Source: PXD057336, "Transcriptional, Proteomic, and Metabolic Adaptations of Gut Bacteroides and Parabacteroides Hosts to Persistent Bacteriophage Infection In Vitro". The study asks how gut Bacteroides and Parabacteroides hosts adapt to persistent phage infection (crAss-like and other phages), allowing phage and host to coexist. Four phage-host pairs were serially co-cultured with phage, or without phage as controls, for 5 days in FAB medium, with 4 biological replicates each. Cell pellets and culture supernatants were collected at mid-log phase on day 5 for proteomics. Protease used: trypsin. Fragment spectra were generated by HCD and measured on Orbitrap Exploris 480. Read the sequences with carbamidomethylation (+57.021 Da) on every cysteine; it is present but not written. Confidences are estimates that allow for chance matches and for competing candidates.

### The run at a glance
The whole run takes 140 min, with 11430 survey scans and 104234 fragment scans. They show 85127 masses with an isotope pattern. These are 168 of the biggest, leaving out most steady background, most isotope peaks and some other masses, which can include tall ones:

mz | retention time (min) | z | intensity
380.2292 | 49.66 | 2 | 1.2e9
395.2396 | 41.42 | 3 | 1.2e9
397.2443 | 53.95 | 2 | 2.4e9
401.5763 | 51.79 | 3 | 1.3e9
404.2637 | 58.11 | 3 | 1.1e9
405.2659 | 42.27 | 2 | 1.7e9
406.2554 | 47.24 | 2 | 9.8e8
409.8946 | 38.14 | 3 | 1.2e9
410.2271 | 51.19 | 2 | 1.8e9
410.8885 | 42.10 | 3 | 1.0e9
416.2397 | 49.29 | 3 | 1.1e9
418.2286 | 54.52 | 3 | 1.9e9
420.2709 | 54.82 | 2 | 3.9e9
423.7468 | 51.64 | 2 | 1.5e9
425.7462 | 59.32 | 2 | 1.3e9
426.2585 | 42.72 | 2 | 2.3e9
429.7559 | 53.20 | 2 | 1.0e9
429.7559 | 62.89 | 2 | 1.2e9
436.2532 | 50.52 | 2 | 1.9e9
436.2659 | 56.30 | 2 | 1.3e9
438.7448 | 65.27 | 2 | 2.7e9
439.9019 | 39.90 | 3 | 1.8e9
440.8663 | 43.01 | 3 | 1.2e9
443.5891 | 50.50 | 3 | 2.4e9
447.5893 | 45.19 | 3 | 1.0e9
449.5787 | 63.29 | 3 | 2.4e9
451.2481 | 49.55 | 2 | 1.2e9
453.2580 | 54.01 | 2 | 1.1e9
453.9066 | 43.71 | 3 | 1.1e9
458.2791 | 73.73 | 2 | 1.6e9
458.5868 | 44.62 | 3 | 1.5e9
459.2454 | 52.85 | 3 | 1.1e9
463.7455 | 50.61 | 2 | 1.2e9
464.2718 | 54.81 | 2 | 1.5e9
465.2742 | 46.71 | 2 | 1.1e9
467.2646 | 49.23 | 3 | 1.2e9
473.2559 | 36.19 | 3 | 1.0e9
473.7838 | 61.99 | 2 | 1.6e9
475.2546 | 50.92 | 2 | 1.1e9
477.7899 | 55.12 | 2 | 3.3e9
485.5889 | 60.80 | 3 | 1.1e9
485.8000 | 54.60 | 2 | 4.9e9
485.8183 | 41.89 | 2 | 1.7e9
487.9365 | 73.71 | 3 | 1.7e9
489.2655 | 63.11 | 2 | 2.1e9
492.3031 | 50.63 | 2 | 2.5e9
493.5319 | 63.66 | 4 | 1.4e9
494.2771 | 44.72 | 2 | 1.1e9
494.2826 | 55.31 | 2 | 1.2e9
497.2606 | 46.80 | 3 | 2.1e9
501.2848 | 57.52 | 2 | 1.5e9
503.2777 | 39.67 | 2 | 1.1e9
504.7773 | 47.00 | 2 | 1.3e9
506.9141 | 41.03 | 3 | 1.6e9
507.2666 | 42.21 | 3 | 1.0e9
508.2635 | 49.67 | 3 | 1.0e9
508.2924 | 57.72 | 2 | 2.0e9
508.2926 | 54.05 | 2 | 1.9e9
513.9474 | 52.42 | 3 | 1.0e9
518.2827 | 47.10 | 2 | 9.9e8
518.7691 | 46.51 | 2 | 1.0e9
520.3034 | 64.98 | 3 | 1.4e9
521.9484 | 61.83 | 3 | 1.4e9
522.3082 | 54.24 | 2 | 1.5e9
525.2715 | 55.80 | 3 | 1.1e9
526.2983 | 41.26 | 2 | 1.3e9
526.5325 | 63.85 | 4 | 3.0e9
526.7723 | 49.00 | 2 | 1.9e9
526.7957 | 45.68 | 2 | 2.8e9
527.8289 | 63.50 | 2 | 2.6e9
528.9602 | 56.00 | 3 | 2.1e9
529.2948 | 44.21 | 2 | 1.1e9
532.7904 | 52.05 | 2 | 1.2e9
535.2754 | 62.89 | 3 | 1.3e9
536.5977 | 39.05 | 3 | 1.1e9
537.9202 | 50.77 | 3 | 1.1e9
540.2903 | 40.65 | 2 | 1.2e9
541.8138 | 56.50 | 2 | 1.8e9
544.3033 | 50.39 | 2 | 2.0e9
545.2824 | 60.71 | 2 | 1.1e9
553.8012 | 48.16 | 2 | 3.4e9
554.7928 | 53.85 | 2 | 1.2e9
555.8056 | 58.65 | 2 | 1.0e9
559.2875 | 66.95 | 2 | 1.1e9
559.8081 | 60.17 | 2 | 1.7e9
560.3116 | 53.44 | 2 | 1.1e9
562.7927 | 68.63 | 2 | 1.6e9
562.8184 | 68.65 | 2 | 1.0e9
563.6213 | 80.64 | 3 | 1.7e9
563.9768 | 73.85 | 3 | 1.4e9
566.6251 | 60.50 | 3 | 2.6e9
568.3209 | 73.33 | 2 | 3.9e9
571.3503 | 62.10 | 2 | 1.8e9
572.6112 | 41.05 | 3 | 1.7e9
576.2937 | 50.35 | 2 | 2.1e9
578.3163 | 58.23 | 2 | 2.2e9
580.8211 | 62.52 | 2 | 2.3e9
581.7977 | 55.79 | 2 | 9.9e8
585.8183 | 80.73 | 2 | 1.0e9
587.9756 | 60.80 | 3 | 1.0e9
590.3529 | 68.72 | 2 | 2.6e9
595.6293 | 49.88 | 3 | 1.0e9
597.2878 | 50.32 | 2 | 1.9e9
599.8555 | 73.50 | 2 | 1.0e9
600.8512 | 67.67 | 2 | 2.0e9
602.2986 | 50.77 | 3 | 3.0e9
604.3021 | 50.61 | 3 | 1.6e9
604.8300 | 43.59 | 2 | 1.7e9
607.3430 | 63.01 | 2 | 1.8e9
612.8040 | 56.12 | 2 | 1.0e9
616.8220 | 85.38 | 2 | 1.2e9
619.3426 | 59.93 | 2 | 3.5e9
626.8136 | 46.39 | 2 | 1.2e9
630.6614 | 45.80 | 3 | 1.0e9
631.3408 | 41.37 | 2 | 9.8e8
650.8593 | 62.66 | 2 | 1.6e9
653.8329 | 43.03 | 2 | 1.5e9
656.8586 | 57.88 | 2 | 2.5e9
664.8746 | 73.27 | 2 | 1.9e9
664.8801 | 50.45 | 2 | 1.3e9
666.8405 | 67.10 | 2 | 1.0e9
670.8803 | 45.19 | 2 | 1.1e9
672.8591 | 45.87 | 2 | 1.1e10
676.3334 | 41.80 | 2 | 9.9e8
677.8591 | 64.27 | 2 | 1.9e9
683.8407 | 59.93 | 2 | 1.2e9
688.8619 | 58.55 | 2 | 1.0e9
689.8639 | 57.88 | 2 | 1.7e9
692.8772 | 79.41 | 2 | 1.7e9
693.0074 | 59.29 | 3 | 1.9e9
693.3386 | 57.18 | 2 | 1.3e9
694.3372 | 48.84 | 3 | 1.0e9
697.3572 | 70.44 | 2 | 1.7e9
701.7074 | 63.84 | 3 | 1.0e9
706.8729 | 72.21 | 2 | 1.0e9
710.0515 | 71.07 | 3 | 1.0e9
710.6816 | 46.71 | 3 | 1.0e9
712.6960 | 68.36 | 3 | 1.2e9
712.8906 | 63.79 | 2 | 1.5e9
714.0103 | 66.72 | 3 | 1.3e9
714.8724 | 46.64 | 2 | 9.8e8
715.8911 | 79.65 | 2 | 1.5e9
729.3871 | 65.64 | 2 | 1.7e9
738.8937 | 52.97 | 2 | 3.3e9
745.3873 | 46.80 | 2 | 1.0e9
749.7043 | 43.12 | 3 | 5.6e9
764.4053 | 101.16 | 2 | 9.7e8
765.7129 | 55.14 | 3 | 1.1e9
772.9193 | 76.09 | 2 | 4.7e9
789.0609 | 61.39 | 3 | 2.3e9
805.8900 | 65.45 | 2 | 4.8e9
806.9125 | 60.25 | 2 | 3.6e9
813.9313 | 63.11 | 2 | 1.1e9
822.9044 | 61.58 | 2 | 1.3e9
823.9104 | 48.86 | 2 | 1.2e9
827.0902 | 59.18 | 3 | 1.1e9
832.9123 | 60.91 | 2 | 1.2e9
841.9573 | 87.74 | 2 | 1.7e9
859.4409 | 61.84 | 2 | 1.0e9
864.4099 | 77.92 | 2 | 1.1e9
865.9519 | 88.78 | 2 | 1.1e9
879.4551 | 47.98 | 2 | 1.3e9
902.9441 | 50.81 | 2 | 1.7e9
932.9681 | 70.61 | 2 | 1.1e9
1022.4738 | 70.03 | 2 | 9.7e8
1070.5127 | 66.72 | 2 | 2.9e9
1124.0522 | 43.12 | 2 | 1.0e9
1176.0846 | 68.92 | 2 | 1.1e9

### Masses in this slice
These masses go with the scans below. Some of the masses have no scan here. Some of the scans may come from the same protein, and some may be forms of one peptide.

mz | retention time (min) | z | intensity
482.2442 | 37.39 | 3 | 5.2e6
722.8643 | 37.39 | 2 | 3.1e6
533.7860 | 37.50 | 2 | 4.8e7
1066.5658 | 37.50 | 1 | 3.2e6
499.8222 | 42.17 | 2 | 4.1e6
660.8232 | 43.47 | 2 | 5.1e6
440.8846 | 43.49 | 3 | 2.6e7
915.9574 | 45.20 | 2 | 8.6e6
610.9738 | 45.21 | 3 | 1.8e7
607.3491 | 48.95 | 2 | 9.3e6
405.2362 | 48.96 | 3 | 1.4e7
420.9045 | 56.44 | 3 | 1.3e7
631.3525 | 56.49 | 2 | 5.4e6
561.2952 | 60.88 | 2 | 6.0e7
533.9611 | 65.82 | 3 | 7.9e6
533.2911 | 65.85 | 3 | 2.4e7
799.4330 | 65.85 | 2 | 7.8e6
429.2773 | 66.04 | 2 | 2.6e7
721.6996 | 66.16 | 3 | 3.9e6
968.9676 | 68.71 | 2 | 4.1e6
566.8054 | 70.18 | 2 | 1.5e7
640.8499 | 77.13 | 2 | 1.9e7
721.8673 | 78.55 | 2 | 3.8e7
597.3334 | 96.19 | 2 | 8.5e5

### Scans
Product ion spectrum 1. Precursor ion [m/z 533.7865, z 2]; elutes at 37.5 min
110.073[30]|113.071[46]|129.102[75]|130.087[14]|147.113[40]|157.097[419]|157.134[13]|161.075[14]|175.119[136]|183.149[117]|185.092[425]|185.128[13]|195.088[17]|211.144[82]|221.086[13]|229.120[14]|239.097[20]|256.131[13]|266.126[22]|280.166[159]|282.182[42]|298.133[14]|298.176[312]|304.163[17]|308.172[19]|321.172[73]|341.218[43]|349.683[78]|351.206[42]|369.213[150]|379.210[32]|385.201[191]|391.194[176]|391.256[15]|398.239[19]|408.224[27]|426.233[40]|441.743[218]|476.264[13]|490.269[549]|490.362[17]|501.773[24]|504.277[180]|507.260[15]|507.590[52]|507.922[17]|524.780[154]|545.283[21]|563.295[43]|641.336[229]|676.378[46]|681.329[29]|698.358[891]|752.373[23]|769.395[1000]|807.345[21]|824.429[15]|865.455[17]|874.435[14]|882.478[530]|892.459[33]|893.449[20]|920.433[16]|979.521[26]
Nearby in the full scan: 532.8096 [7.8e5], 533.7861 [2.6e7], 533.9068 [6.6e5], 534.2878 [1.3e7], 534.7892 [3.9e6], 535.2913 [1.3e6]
Assigned peaks: 769.395 y7, 698.358 y6, 490.269 y9 2+, 882.478 y8, 185.092 b2, 157.097 a2, 298.176 b3, 641.336 y5, 441.743 y8 2+, 385.201 y7 2+, 504.277 y4, 391.194 y3, 280.166 b3-H2O, 524.780 parent-H2O 2+, 369.213 b4, 175.119 y1, 183.149 PL-CO internal, 211.144 PL internal, 349.683 y6 2+, 321.172 y5 2+, 676.378 b7, 341.218 a4, 563.295 b6, 351.206 b4-H2O, 282.182 PLA internal, 426.233 b5, 892.459 b9, 379.210 LAGH internal, 110.073 imm(H), 681.329 y6-NH3, 408.224 b5-H2O, 752.373 y7-NH3, 266.126 AGH internal, 545.283 b6-H2O, 398.239 a5, 308.172 GHI internal, 304.163 y2, 195.088 GH internal, 865.455 y8-NH3, 874.435 b9-H2O, 185.128 LA internal, 476.264 PLAGH internal, 157.134 LA-CO internal
First choice: SPLAGHISER (firm)
From: Efflux pump periplasmic linker BepF (bepF_1, A0A6N2VEG4, Bacteroides intestinalis)

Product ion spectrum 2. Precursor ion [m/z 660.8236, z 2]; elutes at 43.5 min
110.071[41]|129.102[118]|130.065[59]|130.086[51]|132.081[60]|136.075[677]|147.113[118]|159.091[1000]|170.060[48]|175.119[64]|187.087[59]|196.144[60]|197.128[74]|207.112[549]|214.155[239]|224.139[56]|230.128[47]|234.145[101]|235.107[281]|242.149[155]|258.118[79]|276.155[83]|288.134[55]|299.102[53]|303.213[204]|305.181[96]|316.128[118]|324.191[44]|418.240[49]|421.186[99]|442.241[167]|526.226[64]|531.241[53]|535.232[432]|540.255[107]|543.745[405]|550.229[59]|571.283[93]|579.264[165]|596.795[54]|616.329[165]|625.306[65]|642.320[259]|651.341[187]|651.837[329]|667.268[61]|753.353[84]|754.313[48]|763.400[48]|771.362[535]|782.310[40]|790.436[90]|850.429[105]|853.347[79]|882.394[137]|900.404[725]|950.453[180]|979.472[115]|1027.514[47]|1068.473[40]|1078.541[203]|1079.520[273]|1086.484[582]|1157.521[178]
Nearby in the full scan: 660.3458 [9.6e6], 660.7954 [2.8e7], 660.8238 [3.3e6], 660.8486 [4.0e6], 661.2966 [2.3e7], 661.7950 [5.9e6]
Assigned peaks: 214.155 a3, 303.213 y2, 950.453 y7, 242.149 b3, 540.255 y8 2+, 625.306 y10 2+, 175.119 y1, 224.139 b3-H2O, 596.795 y9 2+, 531.241 y8-H2O 2+, 418.240 y3
First choice: AGIECCVIDKR (good)
From: Gamma-glutamylputrescine oxidoreductase (puuB, A0A6N2XFE1, Bacteroides intestinalis)
Apparently also in the isolation window: YAWEEAEHASK [z=2] - 147.113 y1, 234.145 y2, 235.107 b2, 305.181 y3, 421.186 b3, 442.241 y4, 550.229 b4, 571.283 y5, 642.320 y6, 771.362 y7, 900.404 y8, 1086.484 y9, 1157.521 y10

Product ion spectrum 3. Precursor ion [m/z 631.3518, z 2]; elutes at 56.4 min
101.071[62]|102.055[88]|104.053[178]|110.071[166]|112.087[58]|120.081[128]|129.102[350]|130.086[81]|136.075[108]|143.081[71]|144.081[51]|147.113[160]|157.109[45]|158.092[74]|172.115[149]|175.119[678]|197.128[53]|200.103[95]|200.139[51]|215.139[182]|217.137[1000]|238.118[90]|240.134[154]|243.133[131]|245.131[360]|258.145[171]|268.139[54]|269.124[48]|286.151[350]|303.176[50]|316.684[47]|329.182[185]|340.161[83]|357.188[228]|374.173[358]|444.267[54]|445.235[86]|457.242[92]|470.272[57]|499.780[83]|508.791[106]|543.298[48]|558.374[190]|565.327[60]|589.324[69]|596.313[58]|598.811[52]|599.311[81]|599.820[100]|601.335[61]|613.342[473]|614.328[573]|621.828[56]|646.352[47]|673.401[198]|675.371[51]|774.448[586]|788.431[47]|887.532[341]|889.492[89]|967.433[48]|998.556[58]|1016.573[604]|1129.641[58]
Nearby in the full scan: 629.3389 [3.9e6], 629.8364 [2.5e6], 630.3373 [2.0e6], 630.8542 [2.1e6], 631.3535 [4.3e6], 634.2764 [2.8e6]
Assigned peaks: 217.137 a2, 1016.573 y9, 774.448 y7, 245.131 b2, 374.173 b3, 129.102 y1-H2O, 887.532 y8, 673.401 y6, 558.374 y5, 215.139 IT internal, 104.053 imm(M), 147.113 y1, 243.133 IE internal, 508.791 y9 2+, 102.055 imm(E), 499.780 y9-H2O 2+, 130.086 y1-NH3, 143.081 AA internal, 565.327 y10 2+, 1129.641 y10, 998.556 y9-H2O, 112.087 imm(R-NH3), 444.267 y8 2+, 197.128 IT-H2O internal
First choice: MIEITDAALRK with an M+1 precursor (firm)
From: DUF4375 domain-containing protein (DWX27_19535, A0A3E4KU90, Bacteroides intestinalis)

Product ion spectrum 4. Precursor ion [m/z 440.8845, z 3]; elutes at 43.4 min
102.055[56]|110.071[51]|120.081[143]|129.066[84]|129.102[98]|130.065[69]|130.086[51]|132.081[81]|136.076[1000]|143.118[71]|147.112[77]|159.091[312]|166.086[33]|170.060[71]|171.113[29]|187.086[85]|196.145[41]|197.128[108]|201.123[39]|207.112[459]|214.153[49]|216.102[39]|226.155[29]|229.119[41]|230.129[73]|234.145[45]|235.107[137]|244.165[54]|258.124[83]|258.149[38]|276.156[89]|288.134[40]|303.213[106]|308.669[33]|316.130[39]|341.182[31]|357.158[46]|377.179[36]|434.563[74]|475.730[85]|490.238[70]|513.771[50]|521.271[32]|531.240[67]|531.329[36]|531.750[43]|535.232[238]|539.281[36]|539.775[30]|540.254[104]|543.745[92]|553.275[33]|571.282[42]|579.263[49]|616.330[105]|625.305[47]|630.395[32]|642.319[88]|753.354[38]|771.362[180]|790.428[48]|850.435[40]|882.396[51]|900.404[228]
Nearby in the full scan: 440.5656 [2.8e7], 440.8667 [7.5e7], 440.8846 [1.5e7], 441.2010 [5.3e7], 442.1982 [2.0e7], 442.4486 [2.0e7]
Same neutral mass as scan 2, in a different charge state and at about the same time. The peaks in common include that scan's y2, y8 2+ and y10 2+.
Assigned peaks: 303.213 y2, 540.254 y8 2+, 475.730 y7 2+, 129.066 b2, 531.240 y8-H2O 2+, 102.055 imm(E), 214.153 a3, 790.428 y6, 625.305 y10 2+, 531.329 y4, 630.395 y5
First choice: AGIECCVIDKR (good)
From: Gamma-glutamylputrescine oxidoreductase (puuB, A0A6N2XFE1, Bacteroides intestinalis)
Apparently also in the isolation window: YAWEEAEHASK [z=3] - 147.112 y1, 234.145 y2, 235.107 b2, 571.282 y5, 642.319 y6, 771.362 y7, 900.404 y8

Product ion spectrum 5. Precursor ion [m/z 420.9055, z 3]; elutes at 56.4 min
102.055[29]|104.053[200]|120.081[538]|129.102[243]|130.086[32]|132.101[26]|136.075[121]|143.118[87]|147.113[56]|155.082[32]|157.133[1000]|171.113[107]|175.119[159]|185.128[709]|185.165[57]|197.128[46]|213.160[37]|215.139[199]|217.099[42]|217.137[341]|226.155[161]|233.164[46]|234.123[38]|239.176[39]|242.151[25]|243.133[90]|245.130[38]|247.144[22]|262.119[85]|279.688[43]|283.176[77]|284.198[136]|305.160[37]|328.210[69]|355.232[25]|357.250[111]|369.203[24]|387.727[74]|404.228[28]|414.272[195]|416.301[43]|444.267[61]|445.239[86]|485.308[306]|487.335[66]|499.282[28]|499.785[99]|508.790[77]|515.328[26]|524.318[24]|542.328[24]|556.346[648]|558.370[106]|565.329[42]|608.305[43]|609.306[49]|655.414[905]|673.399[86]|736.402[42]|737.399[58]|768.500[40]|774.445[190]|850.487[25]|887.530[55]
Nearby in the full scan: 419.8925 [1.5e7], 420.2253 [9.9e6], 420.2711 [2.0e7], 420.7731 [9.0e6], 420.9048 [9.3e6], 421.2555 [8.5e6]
Assigned peaks: 217.137 a2, 129.102 y1-H2O, 104.053 imm(M), 774.445 y7, 558.370 y5, 499.785 y9-H2O 2+, 673.399 y6, 508.790 y9 2+, 387.727 y7 2+, 487.335 y4, 444.267 y8 2+, 147.113 y1, 887.530 y8, 416.301 y3, 279.688 y5 2+, 565.329 y10 2+, 245.130 b2, 130.086 y1-NH3, 102.055 imm(E)
First choice: MIEITDAALRK (firm)
From: DUF4375 domain-containing protein (DWX27_19535, A0A3E4KU90, Bacteroides intestinalis)
Apparently also in the isolation window: ALVAAGPKL [z=2] - 132.101 y1, 185.128 b2, 284.198 b3, 355.232 b4, 357.250 y3, 414.272 y4, 485.308 y5, 556.346 y6, 655.414 y7, 768.500 y8

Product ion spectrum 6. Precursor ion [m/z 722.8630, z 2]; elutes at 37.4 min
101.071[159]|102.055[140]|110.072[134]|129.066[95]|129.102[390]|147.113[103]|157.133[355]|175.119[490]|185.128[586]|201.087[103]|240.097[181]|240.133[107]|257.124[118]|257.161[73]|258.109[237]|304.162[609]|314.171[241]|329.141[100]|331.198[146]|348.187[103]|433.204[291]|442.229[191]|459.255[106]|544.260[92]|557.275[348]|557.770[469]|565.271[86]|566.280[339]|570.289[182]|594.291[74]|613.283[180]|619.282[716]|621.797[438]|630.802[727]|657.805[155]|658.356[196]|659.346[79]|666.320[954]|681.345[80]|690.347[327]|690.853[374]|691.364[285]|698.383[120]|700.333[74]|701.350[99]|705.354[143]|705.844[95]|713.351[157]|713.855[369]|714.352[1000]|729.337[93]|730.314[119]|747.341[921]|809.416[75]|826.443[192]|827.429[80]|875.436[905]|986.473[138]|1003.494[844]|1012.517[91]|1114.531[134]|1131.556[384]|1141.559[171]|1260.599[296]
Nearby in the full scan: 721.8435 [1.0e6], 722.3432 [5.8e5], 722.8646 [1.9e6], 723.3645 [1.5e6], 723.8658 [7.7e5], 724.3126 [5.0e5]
Assigned peaks: 714.352 parent-NH3 2+, 666.320 y10 2+, 747.341 y5, 875.436 y6, 1003.494 y7, 630.802 y9 2+, 619.282 y4, 304.162 y2, 185.128 b2, 175.119 y1, 557.770 y8-NH3 2+, 621.797 y9-H2O 2+, 1131.556 y8, 713.855 parent-H2O 2+, 157.133 a2, 557.275 y8-H2O 2+, 566.280 y8 2+, 1260.599 y9, 433.204 y3, 314.171 b3, 258.109 EQ internal, 826.443 b7, 442.229 b4, 570.289 b5, 240.097 EQ-H2O internal, 1141.559 b9, 101.071 imm(Q), 657.805 y10-NH3 2+, 102.055 imm(E), 986.473 y7-NH3, 1114.531 y8-NH3, 698.383 b6, 730.314 y5-NH3, 257.124 QQ internal, 201.087 AE internal, 729.337 y5-H2O, 1012.517 b8, 809.416 b7-NH3, 257.161 QK internal
First choice: LAEQQKQWEER (firm)
From: DNA recombination protein RmuC (rmuC, A0A6N2S3N0, Bacteroides intestinalis)

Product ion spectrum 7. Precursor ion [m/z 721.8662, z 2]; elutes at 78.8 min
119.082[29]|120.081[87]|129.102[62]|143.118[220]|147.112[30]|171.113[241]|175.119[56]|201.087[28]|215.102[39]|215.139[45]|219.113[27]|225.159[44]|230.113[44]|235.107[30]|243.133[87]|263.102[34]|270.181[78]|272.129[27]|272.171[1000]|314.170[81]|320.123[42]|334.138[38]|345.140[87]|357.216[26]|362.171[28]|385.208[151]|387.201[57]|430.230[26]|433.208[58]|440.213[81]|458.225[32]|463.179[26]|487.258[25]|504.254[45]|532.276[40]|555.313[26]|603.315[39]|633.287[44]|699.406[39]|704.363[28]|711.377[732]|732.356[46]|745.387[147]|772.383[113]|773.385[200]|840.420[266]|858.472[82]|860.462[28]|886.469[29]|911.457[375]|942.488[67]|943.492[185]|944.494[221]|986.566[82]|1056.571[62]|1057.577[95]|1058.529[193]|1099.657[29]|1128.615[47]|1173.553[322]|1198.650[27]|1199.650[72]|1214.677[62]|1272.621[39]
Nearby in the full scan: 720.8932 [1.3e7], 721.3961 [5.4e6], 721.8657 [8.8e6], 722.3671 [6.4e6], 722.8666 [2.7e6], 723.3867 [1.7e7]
Assigned peaks: 272.171 y2, 711.377 y6, 911.457 y8, 1173.553 y10, 840.420 y7, 171.113 b2, 143.118 a2, 1058.529 y9, 385.208 b4, 120.081 imm(F), 440.213 PQVD internal, 270.181 b3, 433.208 VDFA internal, 387.201 y3, 175.119 y1, 732.356 b7, 532.276 b5, 215.102 VD internal, 1272.621 y11, 603.315 b6, 334.138 DFA internal, 263.102 DF internal, 235.107 DF-CO internal, 201.087 AE internal, 362.171 VDF internal, 704.363 a7, 219.113 FA internal, 463.179 DFAE internal
First choice: GLVDFAEPQVDPR (firm)
From: Efflux pump periplasmic linker BepF (bepF_1, A0A6N2VEG4, Bacteroides intestinalis)
Apparently also in the isolation window: LEAAIGIPEEELR [z=2] - 243.133 b2, 314.170 b3, 555.313 b6, 772.383 y6, 942.488 y8

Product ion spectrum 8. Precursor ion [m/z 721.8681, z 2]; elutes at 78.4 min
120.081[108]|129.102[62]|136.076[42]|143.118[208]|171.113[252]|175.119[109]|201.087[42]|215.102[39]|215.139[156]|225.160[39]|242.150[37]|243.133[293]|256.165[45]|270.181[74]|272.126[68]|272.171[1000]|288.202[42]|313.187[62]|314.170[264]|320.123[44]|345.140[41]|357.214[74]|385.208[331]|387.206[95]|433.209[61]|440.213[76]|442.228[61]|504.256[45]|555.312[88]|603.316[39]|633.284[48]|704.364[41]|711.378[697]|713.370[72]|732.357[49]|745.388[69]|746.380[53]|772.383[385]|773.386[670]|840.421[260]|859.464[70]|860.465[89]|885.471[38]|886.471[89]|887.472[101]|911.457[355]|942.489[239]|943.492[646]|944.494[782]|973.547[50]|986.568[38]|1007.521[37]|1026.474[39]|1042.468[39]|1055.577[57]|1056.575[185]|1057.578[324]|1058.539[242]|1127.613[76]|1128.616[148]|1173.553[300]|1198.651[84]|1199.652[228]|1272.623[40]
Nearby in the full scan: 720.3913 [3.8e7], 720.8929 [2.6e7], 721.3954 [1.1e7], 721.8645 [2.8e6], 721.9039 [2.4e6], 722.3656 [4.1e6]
Same precursor as scan 7 and at about the same time. Recurring here: scan 7's b7, y1, y2, y6, y7, y8, y10 and y11.
Assigned peaks: 272.171 y2, 711.378 y6, 911.457 y8, 385.208 b4, 1173.553 y10, 840.421 y7, 171.113 b2, 143.118 a2, 175.119 y1, 120.081 imm(F), 440.213 PQVD internal, 270.181 b3, 357.214 a4, 433.209 VDFA internal, 732.357 b7, 704.364 a7, 1272.623 y11, 603.316 b6
First choice: GLVDFAEPQVDPR (firm)
From: Efflux pump periplasmic linker BepF (bepF_1, A0A6N2VEG4, Bacteroides intestinalis)
Apparently also in the isolation window: LEAAIGIPEEELR [z=2] - 243.133 b2, 288.202 y2, 314.170 b3, 555.312 b6, 772.383 y6, 885.471 y7, 942.489 y8, 1055.577 y9

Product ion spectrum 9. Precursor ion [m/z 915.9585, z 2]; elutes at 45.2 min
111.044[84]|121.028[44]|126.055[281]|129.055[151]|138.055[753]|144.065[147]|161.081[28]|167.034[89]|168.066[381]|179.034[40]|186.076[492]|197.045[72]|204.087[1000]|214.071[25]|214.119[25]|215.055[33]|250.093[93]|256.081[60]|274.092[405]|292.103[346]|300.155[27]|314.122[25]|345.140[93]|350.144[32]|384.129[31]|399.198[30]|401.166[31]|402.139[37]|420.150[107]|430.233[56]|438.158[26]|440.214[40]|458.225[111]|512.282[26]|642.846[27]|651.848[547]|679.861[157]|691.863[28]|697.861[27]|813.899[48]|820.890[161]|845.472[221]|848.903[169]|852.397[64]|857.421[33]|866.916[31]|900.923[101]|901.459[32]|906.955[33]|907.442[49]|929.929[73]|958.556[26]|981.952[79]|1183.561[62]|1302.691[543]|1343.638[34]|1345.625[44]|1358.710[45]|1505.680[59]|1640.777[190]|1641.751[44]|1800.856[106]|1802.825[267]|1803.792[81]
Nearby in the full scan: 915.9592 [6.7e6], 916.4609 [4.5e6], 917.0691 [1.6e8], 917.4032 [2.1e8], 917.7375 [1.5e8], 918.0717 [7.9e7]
Assigned peaks: 848.903 b16-NH3 2+, 907.442 parent-NH3 2+, 813.899 b15 2+, 857.421 b16 2+, 906.955 parent-H2O 2+, 399.198 b4, 512.282 b5, 214.119 b2
First choice: VNNALLKKEDEEGGESV (good)
From: Efflux pump periplasmic linker BepF (bepF_1, A0A6N2VEG4, Bacteroides intestinalis)

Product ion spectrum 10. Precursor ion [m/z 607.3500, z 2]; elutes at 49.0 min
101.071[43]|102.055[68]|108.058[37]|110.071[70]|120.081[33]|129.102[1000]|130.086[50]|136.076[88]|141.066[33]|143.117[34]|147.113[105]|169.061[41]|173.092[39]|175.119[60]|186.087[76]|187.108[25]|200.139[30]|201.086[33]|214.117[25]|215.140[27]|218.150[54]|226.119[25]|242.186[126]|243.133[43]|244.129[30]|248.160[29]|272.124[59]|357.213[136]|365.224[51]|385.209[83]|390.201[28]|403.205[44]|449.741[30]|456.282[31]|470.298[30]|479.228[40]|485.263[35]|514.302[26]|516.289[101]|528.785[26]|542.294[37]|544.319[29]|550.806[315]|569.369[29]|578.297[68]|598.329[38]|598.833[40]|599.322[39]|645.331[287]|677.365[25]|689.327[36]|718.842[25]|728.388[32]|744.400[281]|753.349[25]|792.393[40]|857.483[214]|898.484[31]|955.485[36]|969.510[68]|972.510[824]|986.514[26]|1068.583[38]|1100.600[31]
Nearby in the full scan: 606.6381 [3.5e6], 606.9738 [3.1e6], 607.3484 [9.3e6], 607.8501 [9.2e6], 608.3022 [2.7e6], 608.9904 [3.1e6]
Assigned peaks: 972.510 y8, 550.806 y9 2+, 645.331 y5, 744.400 y6, 857.483 y7, 357.213 b3, 242.186 b2, 516.289 y4, 102.055 imm(E), 175.119 y1, 403.205 y3, 243.133 EL internal, 598.833 parent-NH3 2+, 542.294 y9-NH3 2+, 955.485 y8-NH3, 456.282 KDLV internal, 1100.600 y9, 470.298 b4, 244.129 KD internal, 569.369 b5, 215.140 EL-CO internal
First choice: IKDLVELNNR (firm)
From: DNA recombination protein RmuC (rmuC, A0A6N2S3N0, Bacteroides intestinalis)

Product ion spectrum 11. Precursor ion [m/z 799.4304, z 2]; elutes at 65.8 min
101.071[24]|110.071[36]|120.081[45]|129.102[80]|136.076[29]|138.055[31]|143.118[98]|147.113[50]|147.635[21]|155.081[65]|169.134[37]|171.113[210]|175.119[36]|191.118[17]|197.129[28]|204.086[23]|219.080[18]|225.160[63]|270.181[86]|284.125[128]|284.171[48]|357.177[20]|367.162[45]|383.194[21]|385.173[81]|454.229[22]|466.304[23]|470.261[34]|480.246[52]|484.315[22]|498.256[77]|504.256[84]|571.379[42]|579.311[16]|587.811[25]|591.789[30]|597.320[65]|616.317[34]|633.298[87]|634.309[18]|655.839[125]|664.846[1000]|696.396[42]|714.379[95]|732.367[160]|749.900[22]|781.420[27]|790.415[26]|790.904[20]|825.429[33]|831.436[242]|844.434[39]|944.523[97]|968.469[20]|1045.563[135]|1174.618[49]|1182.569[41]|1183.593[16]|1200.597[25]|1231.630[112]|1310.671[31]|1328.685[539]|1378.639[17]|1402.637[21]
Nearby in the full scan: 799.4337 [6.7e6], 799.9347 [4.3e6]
Assigned peaks: 664.846 y12 2+, 1328.685 y12, 831.436 y7, 171.113 b2, 732.367 y6, 1045.563 y9, 284.125 PGE internal, 655.839 y12-H2O 2+, 1231.630 y11, 143.118 a2, 944.523 y8, 714.379 y13 2+, 633.298 y5, 270.181 b3, 504.256 y4, 385.173 PGET internal, 129.102 y1-H2O, 498.256 PGETI internal, 597.320 PGETIV internal, 155.081 PG internal, 147.113 y1, 1174.618 y10, 284.171 y2, 169.134 VP-CO internal, 110.071 imm(H), 616.317 y11 2+, 1310.671 y12-H2O, 136.076 imm(Y), 197.129 VP internal, 587.811 y10 2+, 383.194 VPGE internal
First choice: GLVPGETIVVEGYHK (firm)
From: Efflux pump periplasmic linker BepF (bepF_1, A0A6N2VEG4, Bacteroides intestinalis)

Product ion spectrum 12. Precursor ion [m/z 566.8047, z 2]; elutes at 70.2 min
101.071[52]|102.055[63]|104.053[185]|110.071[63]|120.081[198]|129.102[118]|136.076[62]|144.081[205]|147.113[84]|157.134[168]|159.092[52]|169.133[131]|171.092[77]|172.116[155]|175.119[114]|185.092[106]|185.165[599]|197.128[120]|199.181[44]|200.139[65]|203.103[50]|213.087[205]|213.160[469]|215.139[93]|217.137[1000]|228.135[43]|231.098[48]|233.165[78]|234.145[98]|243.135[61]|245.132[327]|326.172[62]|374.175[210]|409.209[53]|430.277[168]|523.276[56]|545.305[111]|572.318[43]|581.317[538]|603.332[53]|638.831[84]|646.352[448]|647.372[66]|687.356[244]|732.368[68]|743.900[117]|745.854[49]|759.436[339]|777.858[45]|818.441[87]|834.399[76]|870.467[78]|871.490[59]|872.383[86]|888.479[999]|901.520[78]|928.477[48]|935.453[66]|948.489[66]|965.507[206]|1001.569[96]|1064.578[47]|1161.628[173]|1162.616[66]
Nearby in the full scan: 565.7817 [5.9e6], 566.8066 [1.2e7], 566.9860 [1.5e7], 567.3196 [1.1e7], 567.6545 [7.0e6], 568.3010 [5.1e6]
Against scan 5, this peptide measures about 128.10 Da lighter. Shared peaks include scan 5's b2. Moved by the same mass: scan 5's y5 to 430.277 (y4 here), y6 to 545.305 (y5 here), y7 to 646.352 (y6 here), y8 to 759.436 (y7 here).
Assigned peaks: 217.137 a2, 888.479 y8, 646.352 y6, 759.436 y7, 245.132 b2, 374.175 b3, 104.053 imm(M), 430.277 y4, 197.128 IT-H2O internal, 175.119 y1, 545.305 y5, 1001.569 y9, 215.139 IT internal, 870.467 y8-H2O, 102.055 imm(E), 243.135 IE internal
First choice: MIEITDAALR (firm)
From: DUF4375 domain-containing protein (DWX27_19535, A0A3E4KU90, Bacteroides intestinalis)
Apparently also in the isolation window: VILPDPVFNDQKVSK [z=3] - 147.113 y1, 213.160 b2, 234.145 y2, 818.441 y7, 965.507 y8, 1064.578 y9, 1161.628 y10

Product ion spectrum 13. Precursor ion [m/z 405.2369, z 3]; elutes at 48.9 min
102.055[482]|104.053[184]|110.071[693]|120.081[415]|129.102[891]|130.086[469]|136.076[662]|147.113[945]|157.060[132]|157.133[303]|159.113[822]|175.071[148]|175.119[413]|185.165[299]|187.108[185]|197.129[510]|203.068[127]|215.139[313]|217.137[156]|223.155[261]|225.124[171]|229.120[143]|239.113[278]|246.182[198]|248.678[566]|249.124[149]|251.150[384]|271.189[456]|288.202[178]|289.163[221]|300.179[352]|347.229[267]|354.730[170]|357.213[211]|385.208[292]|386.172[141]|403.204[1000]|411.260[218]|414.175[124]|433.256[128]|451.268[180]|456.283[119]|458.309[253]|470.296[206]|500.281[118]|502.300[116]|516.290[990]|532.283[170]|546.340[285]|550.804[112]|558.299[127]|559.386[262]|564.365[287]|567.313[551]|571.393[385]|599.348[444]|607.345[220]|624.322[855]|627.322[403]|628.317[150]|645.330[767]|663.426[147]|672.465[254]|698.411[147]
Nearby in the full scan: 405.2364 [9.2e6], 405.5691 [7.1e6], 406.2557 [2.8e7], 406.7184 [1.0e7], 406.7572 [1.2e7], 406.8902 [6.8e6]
The same neutral mass as scan 10, in a different charge state and at about the same time. The peaks in common include that scan's b3, b4, y1, y3, y4, y5 and y9 2+.
Assigned peaks: 403.204 y3, 516.290 y4, 645.330 y5, 102.055 imm(E), 175.119 y1, 627.322 y5-H2O, 289.163 y2, 607.345 parent 2+, 357.213 b3, 470.296 b4, 698.411 b6, 386.172 y3-NH3, 456.283 KDLV internal, 550.804 y9 2+
First choice: IKDLVELNNR (firm)
From: DNA recombination protein RmuC (rmuC, A0A6N2S3N0, Bacteroides intestinalis)

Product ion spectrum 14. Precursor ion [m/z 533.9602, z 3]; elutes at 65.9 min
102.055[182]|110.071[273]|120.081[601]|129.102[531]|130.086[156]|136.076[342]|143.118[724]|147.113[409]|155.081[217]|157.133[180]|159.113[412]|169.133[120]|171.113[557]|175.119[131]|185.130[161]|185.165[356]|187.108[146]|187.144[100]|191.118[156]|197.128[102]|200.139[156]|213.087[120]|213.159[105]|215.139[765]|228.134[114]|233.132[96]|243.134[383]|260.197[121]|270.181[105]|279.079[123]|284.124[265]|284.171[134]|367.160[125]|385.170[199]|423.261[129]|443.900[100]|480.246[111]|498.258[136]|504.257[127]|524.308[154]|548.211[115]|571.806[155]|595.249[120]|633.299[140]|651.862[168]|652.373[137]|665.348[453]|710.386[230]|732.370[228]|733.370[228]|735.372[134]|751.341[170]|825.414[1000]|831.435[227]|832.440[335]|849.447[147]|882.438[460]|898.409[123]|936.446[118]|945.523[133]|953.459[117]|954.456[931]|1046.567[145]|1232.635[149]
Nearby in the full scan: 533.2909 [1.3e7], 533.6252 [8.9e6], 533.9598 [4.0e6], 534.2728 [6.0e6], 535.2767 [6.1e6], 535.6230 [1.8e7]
Assigned peaks: 143.118 a2, 171.113 b2, 129.102 y1-H2O, 147.113 y1, 136.076 imm(Y), 832.440 y7 isotope, 110.071 imm(H), 284.124 PGE internal, 732.370 y6, 733.370 y6 isotope, 831.435 y7, 385.170 PGET internal, 102.055 imm(E), 130.086 y1-NH3, 633.299 y5, 498.258 PGETI internal, 284.171 y2, 504.257 y4, 270.181 b3
First choice: GLVPGETIVVEGYHK with an M+2 precursor (firm)
From: Efflux pump periplasmic linker BepF (bepF_1, A0A6N2VEG4, Bacteroides intestinalis)

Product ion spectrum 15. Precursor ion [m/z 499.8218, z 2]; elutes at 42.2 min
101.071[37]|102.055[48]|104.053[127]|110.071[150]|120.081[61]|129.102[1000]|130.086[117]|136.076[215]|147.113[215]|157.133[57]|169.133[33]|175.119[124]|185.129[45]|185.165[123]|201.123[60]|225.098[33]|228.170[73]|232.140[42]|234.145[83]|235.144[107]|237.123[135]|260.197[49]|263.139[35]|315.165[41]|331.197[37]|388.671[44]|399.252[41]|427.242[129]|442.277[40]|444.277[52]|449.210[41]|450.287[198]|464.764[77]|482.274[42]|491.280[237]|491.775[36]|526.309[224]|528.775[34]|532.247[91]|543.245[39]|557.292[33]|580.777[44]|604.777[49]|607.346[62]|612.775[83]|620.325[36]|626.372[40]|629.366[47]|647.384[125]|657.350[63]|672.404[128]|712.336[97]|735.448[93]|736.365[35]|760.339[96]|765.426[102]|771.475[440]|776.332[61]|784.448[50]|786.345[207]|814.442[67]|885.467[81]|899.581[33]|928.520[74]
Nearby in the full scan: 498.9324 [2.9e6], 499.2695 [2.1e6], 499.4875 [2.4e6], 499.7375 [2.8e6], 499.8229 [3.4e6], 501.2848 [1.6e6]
Assigned peaks: 129.102 y1-H2O, 771.475 y7, 147.113 y1, 450.287 y8 2+, 672.404 y6, 130.086 y1-NH3, 228.170 b2, 260.197 y2
First choice: VKVNNALLK (good)
From: Efflux pump periplasmic linker BepF (bepF_1, A0A6N2VEG4, Bacteroides intestinalis)
Apparently also in the isolation window: NRGVVM(+15.99)NPVDHPMGGGEGR [z=4] - 175.119 y1, 232.140 y2, 427.242 b4, 526.309 b5, 532.247 y6, 760.339 y8

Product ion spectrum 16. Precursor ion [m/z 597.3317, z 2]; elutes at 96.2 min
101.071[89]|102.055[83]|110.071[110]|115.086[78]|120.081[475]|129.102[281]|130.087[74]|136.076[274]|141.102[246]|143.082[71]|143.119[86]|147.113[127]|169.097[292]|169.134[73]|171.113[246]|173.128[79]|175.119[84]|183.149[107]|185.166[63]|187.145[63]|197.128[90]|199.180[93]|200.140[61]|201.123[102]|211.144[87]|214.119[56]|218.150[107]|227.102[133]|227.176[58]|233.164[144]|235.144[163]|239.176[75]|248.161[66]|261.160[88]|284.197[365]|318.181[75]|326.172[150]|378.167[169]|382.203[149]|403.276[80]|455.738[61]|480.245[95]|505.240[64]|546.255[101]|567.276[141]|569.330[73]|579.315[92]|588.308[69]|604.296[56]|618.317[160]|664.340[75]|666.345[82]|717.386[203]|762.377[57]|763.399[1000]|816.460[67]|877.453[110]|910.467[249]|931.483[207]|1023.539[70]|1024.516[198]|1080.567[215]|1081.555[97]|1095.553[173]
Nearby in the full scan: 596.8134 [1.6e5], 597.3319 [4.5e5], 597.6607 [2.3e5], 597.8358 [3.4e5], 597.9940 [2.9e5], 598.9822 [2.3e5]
Assigned peaks: 763.399 y7, 120.081 imm(F), 284.197 b3, 129.102 y1-H2O, 910.467 y8, 171.113 b2, 1080.567 y10, 382.203 y7 2+, 233.164 LF-CO internal, 567.276 y5, 147.113 y1, 218.150 y2, 201.123 y2-NH3, 546.255 PVSFD internal, 480.245 y4, 197.128 PV internal, 261.160 LF internal, 143.119 a2, 666.345 y6, 318.181 GLF internal, 130.087 y1-NH3, 169.134 PV-CO internal, 455.738 y8 2+, 200.140 y2-H2O
First choice: IGLFPVSFDAK (firm)
From: Glycosyl hydrolases family 43 (BILFYP9_01655, A0A6N2TN80, Bacteroides intestinalis)

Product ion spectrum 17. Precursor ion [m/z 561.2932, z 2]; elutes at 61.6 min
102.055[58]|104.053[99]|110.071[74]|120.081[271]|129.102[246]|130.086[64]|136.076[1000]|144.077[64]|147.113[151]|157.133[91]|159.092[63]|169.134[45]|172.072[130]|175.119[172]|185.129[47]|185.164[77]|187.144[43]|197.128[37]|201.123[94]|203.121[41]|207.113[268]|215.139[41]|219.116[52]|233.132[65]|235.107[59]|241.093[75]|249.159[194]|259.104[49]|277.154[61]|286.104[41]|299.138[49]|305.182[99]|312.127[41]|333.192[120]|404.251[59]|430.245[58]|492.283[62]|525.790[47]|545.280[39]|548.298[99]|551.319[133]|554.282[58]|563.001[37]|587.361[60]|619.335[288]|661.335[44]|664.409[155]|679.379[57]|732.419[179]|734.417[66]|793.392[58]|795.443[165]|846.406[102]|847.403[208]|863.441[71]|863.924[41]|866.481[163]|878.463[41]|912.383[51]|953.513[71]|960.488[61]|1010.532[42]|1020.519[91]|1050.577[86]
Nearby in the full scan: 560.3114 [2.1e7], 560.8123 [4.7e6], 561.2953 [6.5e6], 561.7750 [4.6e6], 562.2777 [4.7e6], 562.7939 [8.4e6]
Assigned peaks: no assignments
First choice: none found

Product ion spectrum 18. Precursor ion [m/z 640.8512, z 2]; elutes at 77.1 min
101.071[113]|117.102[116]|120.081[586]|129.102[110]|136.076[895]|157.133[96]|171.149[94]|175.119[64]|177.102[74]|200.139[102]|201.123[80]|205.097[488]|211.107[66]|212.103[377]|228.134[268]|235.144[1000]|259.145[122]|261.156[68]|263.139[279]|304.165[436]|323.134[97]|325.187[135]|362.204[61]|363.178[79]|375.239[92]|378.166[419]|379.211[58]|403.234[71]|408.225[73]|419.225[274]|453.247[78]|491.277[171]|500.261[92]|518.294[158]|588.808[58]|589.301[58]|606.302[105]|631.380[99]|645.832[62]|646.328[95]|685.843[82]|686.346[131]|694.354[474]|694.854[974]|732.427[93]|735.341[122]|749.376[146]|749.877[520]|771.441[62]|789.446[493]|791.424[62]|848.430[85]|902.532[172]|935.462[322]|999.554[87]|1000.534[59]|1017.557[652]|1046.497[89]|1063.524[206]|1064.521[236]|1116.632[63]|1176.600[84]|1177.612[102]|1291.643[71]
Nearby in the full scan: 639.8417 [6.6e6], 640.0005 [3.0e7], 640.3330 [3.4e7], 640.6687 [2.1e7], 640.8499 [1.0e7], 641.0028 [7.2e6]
Assigned peaks: 235.144 a2, 136.076 imm(Y), 1017.557 y11, 789.446 y9, 378.166 b3, 263.139 b2, 419.225 y5, 902.532 y10, 518.294 y6, 129.102 y1-H2O, 631.380 y7, 732.427 y8, 999.554 y11-H2O, 261.156 y3, 1116.632 y12, 771.441 y9-H2O, 362.204 y4, 1000.534 y11-NH3
First choice: YVDLGTLVGTGGK with an M+1 precursor (firm)
From: Efflux pump periplasmic linker BepF (bepF_1, A0A6N2VEG4, Bacteroides intestinalis)

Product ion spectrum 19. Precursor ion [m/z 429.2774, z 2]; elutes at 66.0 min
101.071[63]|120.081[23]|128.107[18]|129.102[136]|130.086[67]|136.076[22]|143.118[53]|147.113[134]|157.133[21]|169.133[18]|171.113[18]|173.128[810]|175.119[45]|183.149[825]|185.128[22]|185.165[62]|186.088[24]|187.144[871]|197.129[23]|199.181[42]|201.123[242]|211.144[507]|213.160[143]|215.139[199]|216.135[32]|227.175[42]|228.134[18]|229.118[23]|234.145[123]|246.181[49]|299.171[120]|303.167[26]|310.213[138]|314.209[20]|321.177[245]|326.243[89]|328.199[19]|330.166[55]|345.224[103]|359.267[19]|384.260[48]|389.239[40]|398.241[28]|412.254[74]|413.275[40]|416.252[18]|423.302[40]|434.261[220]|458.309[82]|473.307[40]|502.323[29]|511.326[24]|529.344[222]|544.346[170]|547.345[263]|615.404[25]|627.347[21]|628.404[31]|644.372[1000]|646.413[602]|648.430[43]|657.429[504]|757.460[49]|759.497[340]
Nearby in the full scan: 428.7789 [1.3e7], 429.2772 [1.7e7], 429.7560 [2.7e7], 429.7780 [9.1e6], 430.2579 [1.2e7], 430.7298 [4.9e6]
Assigned peaks: 173.128 a2, 657.429 y6, 201.123 b2, 544.346 y5, 129.102 y1-H2O, 147.113 y1, 299.171 LAN internal, 412.254 LLAN internal, 130.086 y1-NH3, 246.181 y2, 473.307 y4, 398.241 ANIV internal, 314.209 b3, 359.267 y3
First choice: SLLANIVK (firm)
From: Efflux pump periplasmic linker BepF (bepF_1, A0A6N2VEG4, Bacteroides intestinalis)
Apparently also in the isolation window: TLDALGLR [z=2] - 175.119 y1, 215.139 b2, 330.166 b3, 345.224 y3, 458.309 y4, 529.344 y5, 644.372 y6, 757.460 y7

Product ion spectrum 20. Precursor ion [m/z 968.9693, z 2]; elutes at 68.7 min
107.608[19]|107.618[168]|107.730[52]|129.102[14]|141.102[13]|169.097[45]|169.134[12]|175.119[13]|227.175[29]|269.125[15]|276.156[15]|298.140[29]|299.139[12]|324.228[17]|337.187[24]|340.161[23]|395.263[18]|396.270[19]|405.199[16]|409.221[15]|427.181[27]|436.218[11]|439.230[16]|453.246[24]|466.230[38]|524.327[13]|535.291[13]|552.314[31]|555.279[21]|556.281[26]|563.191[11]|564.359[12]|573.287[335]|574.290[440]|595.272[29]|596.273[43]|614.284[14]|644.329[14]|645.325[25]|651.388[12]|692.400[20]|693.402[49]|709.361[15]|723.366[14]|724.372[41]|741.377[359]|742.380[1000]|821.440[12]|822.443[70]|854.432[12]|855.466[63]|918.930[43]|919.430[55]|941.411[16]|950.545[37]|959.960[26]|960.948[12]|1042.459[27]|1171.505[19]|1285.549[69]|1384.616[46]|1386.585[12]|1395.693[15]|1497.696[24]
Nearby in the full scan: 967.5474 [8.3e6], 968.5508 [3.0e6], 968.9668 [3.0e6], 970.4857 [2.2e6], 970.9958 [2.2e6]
Assigned peaks: 1285.549 y11, 919.430 y17 2+ isotope, 1384.616 y12, 918.930 y17 2+, 552.314 b6, 1042.459 y9, 959.960 parent-NH3 2+, 1497.696 y13, 1171.505 y10, 941.411 y8, 439.230 b5, 409.221 y3, 535.291 b6-NH3, 175.119 y1, 169.134 a2, 651.388 b7
First choice: VPGNALVNETSAQMDAYR with an M+1 precursor (good)
From: Gamma-glutamylputrescine oxidoreductase (puuB, A0A6N2XFE1, Bacteroides intestinalis)

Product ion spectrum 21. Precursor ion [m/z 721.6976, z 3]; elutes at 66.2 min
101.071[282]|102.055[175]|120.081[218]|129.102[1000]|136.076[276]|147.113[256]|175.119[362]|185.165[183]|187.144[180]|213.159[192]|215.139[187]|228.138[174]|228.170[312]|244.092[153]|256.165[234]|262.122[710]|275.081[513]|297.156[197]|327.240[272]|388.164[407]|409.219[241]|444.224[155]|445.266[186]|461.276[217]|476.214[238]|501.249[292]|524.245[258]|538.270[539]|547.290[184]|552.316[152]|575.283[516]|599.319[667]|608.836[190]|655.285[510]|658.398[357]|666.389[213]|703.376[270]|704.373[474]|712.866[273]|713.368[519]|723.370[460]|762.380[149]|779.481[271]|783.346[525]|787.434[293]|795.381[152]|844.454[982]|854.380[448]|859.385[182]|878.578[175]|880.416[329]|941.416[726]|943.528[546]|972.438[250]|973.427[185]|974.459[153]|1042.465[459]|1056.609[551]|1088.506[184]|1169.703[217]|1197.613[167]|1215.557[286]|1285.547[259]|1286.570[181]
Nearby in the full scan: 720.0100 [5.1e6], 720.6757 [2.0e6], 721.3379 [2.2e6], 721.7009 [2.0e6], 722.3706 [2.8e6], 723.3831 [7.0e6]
Assigned peaks: 941.416 y8, 783.346 y6, 655.285 y5, 1042.465 y9, 854.380 y7, 175.119 y1, 228.170 b2, 101.071 imm(Q), 136.076 imm(Y), 327.240 b3, 779.481 b8, 1285.547 y11, 524.245 y4, 409.219 y3, 666.389 b7, 102.055 imm(E), 552.316 b11-H2O 2+
First choice: VKVPGNALVNETSAQMDAYR (firm)
From: Gamma-glutamylputrescine oxidoreductase (puuB, A0A6N2XFE1, Bacteroides intestinalis)

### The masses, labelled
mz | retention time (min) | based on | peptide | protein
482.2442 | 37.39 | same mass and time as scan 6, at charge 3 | LAEQQKQWEER | rmuC
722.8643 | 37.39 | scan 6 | LAEQQKQWEER | rmuC
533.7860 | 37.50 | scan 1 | SPLAGHISER | Efflux pump periplasmic linker BepF (A0A6N2VEG4)
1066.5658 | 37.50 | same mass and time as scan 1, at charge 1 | SPLAGHISER | Efflux pump periplasmic linker BepF (A0A6N2VEG4)
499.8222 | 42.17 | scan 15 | VKVNNALLK | Efflux pump periplasmic linker BepF (A0A6N2VEG4)
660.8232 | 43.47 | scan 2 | AGIECCVIDKR | puuB
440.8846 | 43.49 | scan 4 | AGIECCVIDKR | puuB
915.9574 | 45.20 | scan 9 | VNNALLKKEDEEGGESV | Efflux pump periplasmic linker BepF (A0A6N2VEG4)
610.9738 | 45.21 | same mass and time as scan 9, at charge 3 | VNNALLKKEDEEGGESV | Efflux pump periplasmic linker BepF (A0A6N2VEG4)
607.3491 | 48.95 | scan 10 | IKDLVELNNR | rmuC
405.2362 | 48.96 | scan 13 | IKDLVELNNR | rmuC
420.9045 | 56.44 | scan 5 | MIEITDAALRK | DUF4375 domain-containing protein (A0A3E4KU90)
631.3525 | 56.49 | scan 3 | MIEITDAALRK with an M+1 precursor | DUF4375 domain-containing protein (A0A3E4KU90)
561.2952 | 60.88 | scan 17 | unlabelled | -
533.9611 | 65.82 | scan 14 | GLVPGETIVVEGYHK with an M+2 precursor | Efflux pump periplasmic linker BepF (A0A6N2VEG4)
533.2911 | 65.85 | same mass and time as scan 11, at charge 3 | GLVPGETIVVEGYHK | Efflux pump periplasmic linker BepF (A0A6N2VEG4)
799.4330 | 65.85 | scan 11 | GLVPGETIVVEGYHK | Efflux pump periplasmic linker BepF (A0A6N2VEG4)
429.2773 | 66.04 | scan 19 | SLLANIVK | Efflux pump periplasmic linker BepF (A0A6N2VEG4)
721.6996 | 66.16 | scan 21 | VKVPGNALVNETSAQMDAYR | puuB
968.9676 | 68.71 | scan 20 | VPGNALVNETSAQMDAYR with an M+1 precursor | puuB
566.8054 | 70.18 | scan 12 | MIEITDAALR | DUF4375 domain-containing protein (A0A3E4KU90)
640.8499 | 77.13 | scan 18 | YVDLGTLVGTGGK with an M+1 precursor | Efflux pump periplasmic linker BepF (A0A6N2VEG4)
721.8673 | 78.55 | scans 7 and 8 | GLVDFAEPQVDPR | Efflux pump periplasmic linker BepF (A0A6N2VEG4)
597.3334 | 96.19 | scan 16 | IGLFPVSFDAK | Glycosyl hydrolases family 43 (A0A6N2TN80)

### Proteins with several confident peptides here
- Scans 1, 7, 8, 9, 11, 14, 15, 18 and 19: 7 peptides of Efflux pump periplasmic linker BepF (bepF_1, A0A6N2VEG4, Bacteroides intestinalis). These scans cover residues 185-215, 267-279, 360-374 and 381-399 of its 399 residues.
- Scans 2, 4, 20 and 21: 3 peptides of Gamma-glutamylputrescine oxidoreductase (puuB, A0A6N2XFE1, Bacteroides intestinalis). These scans cover residues 50-60 and 167-186 of its 407 residues.
- Scans 3, 5 and 12: 2 peptides of DUF4375 domain-containing protein (DWX27_19535, A0A3E4KU90, Bacteroides intestinalis). These scans cover residues 1-11 of its 165 residues.
- Scans 6, 10 and 13: 2 peptides of DNA recombination protein RmuC (rmuC, A0A6N2S3N0, Bacteroides intestinalis). These scans cover residues 72-82 and 160-169 of its 449 residues.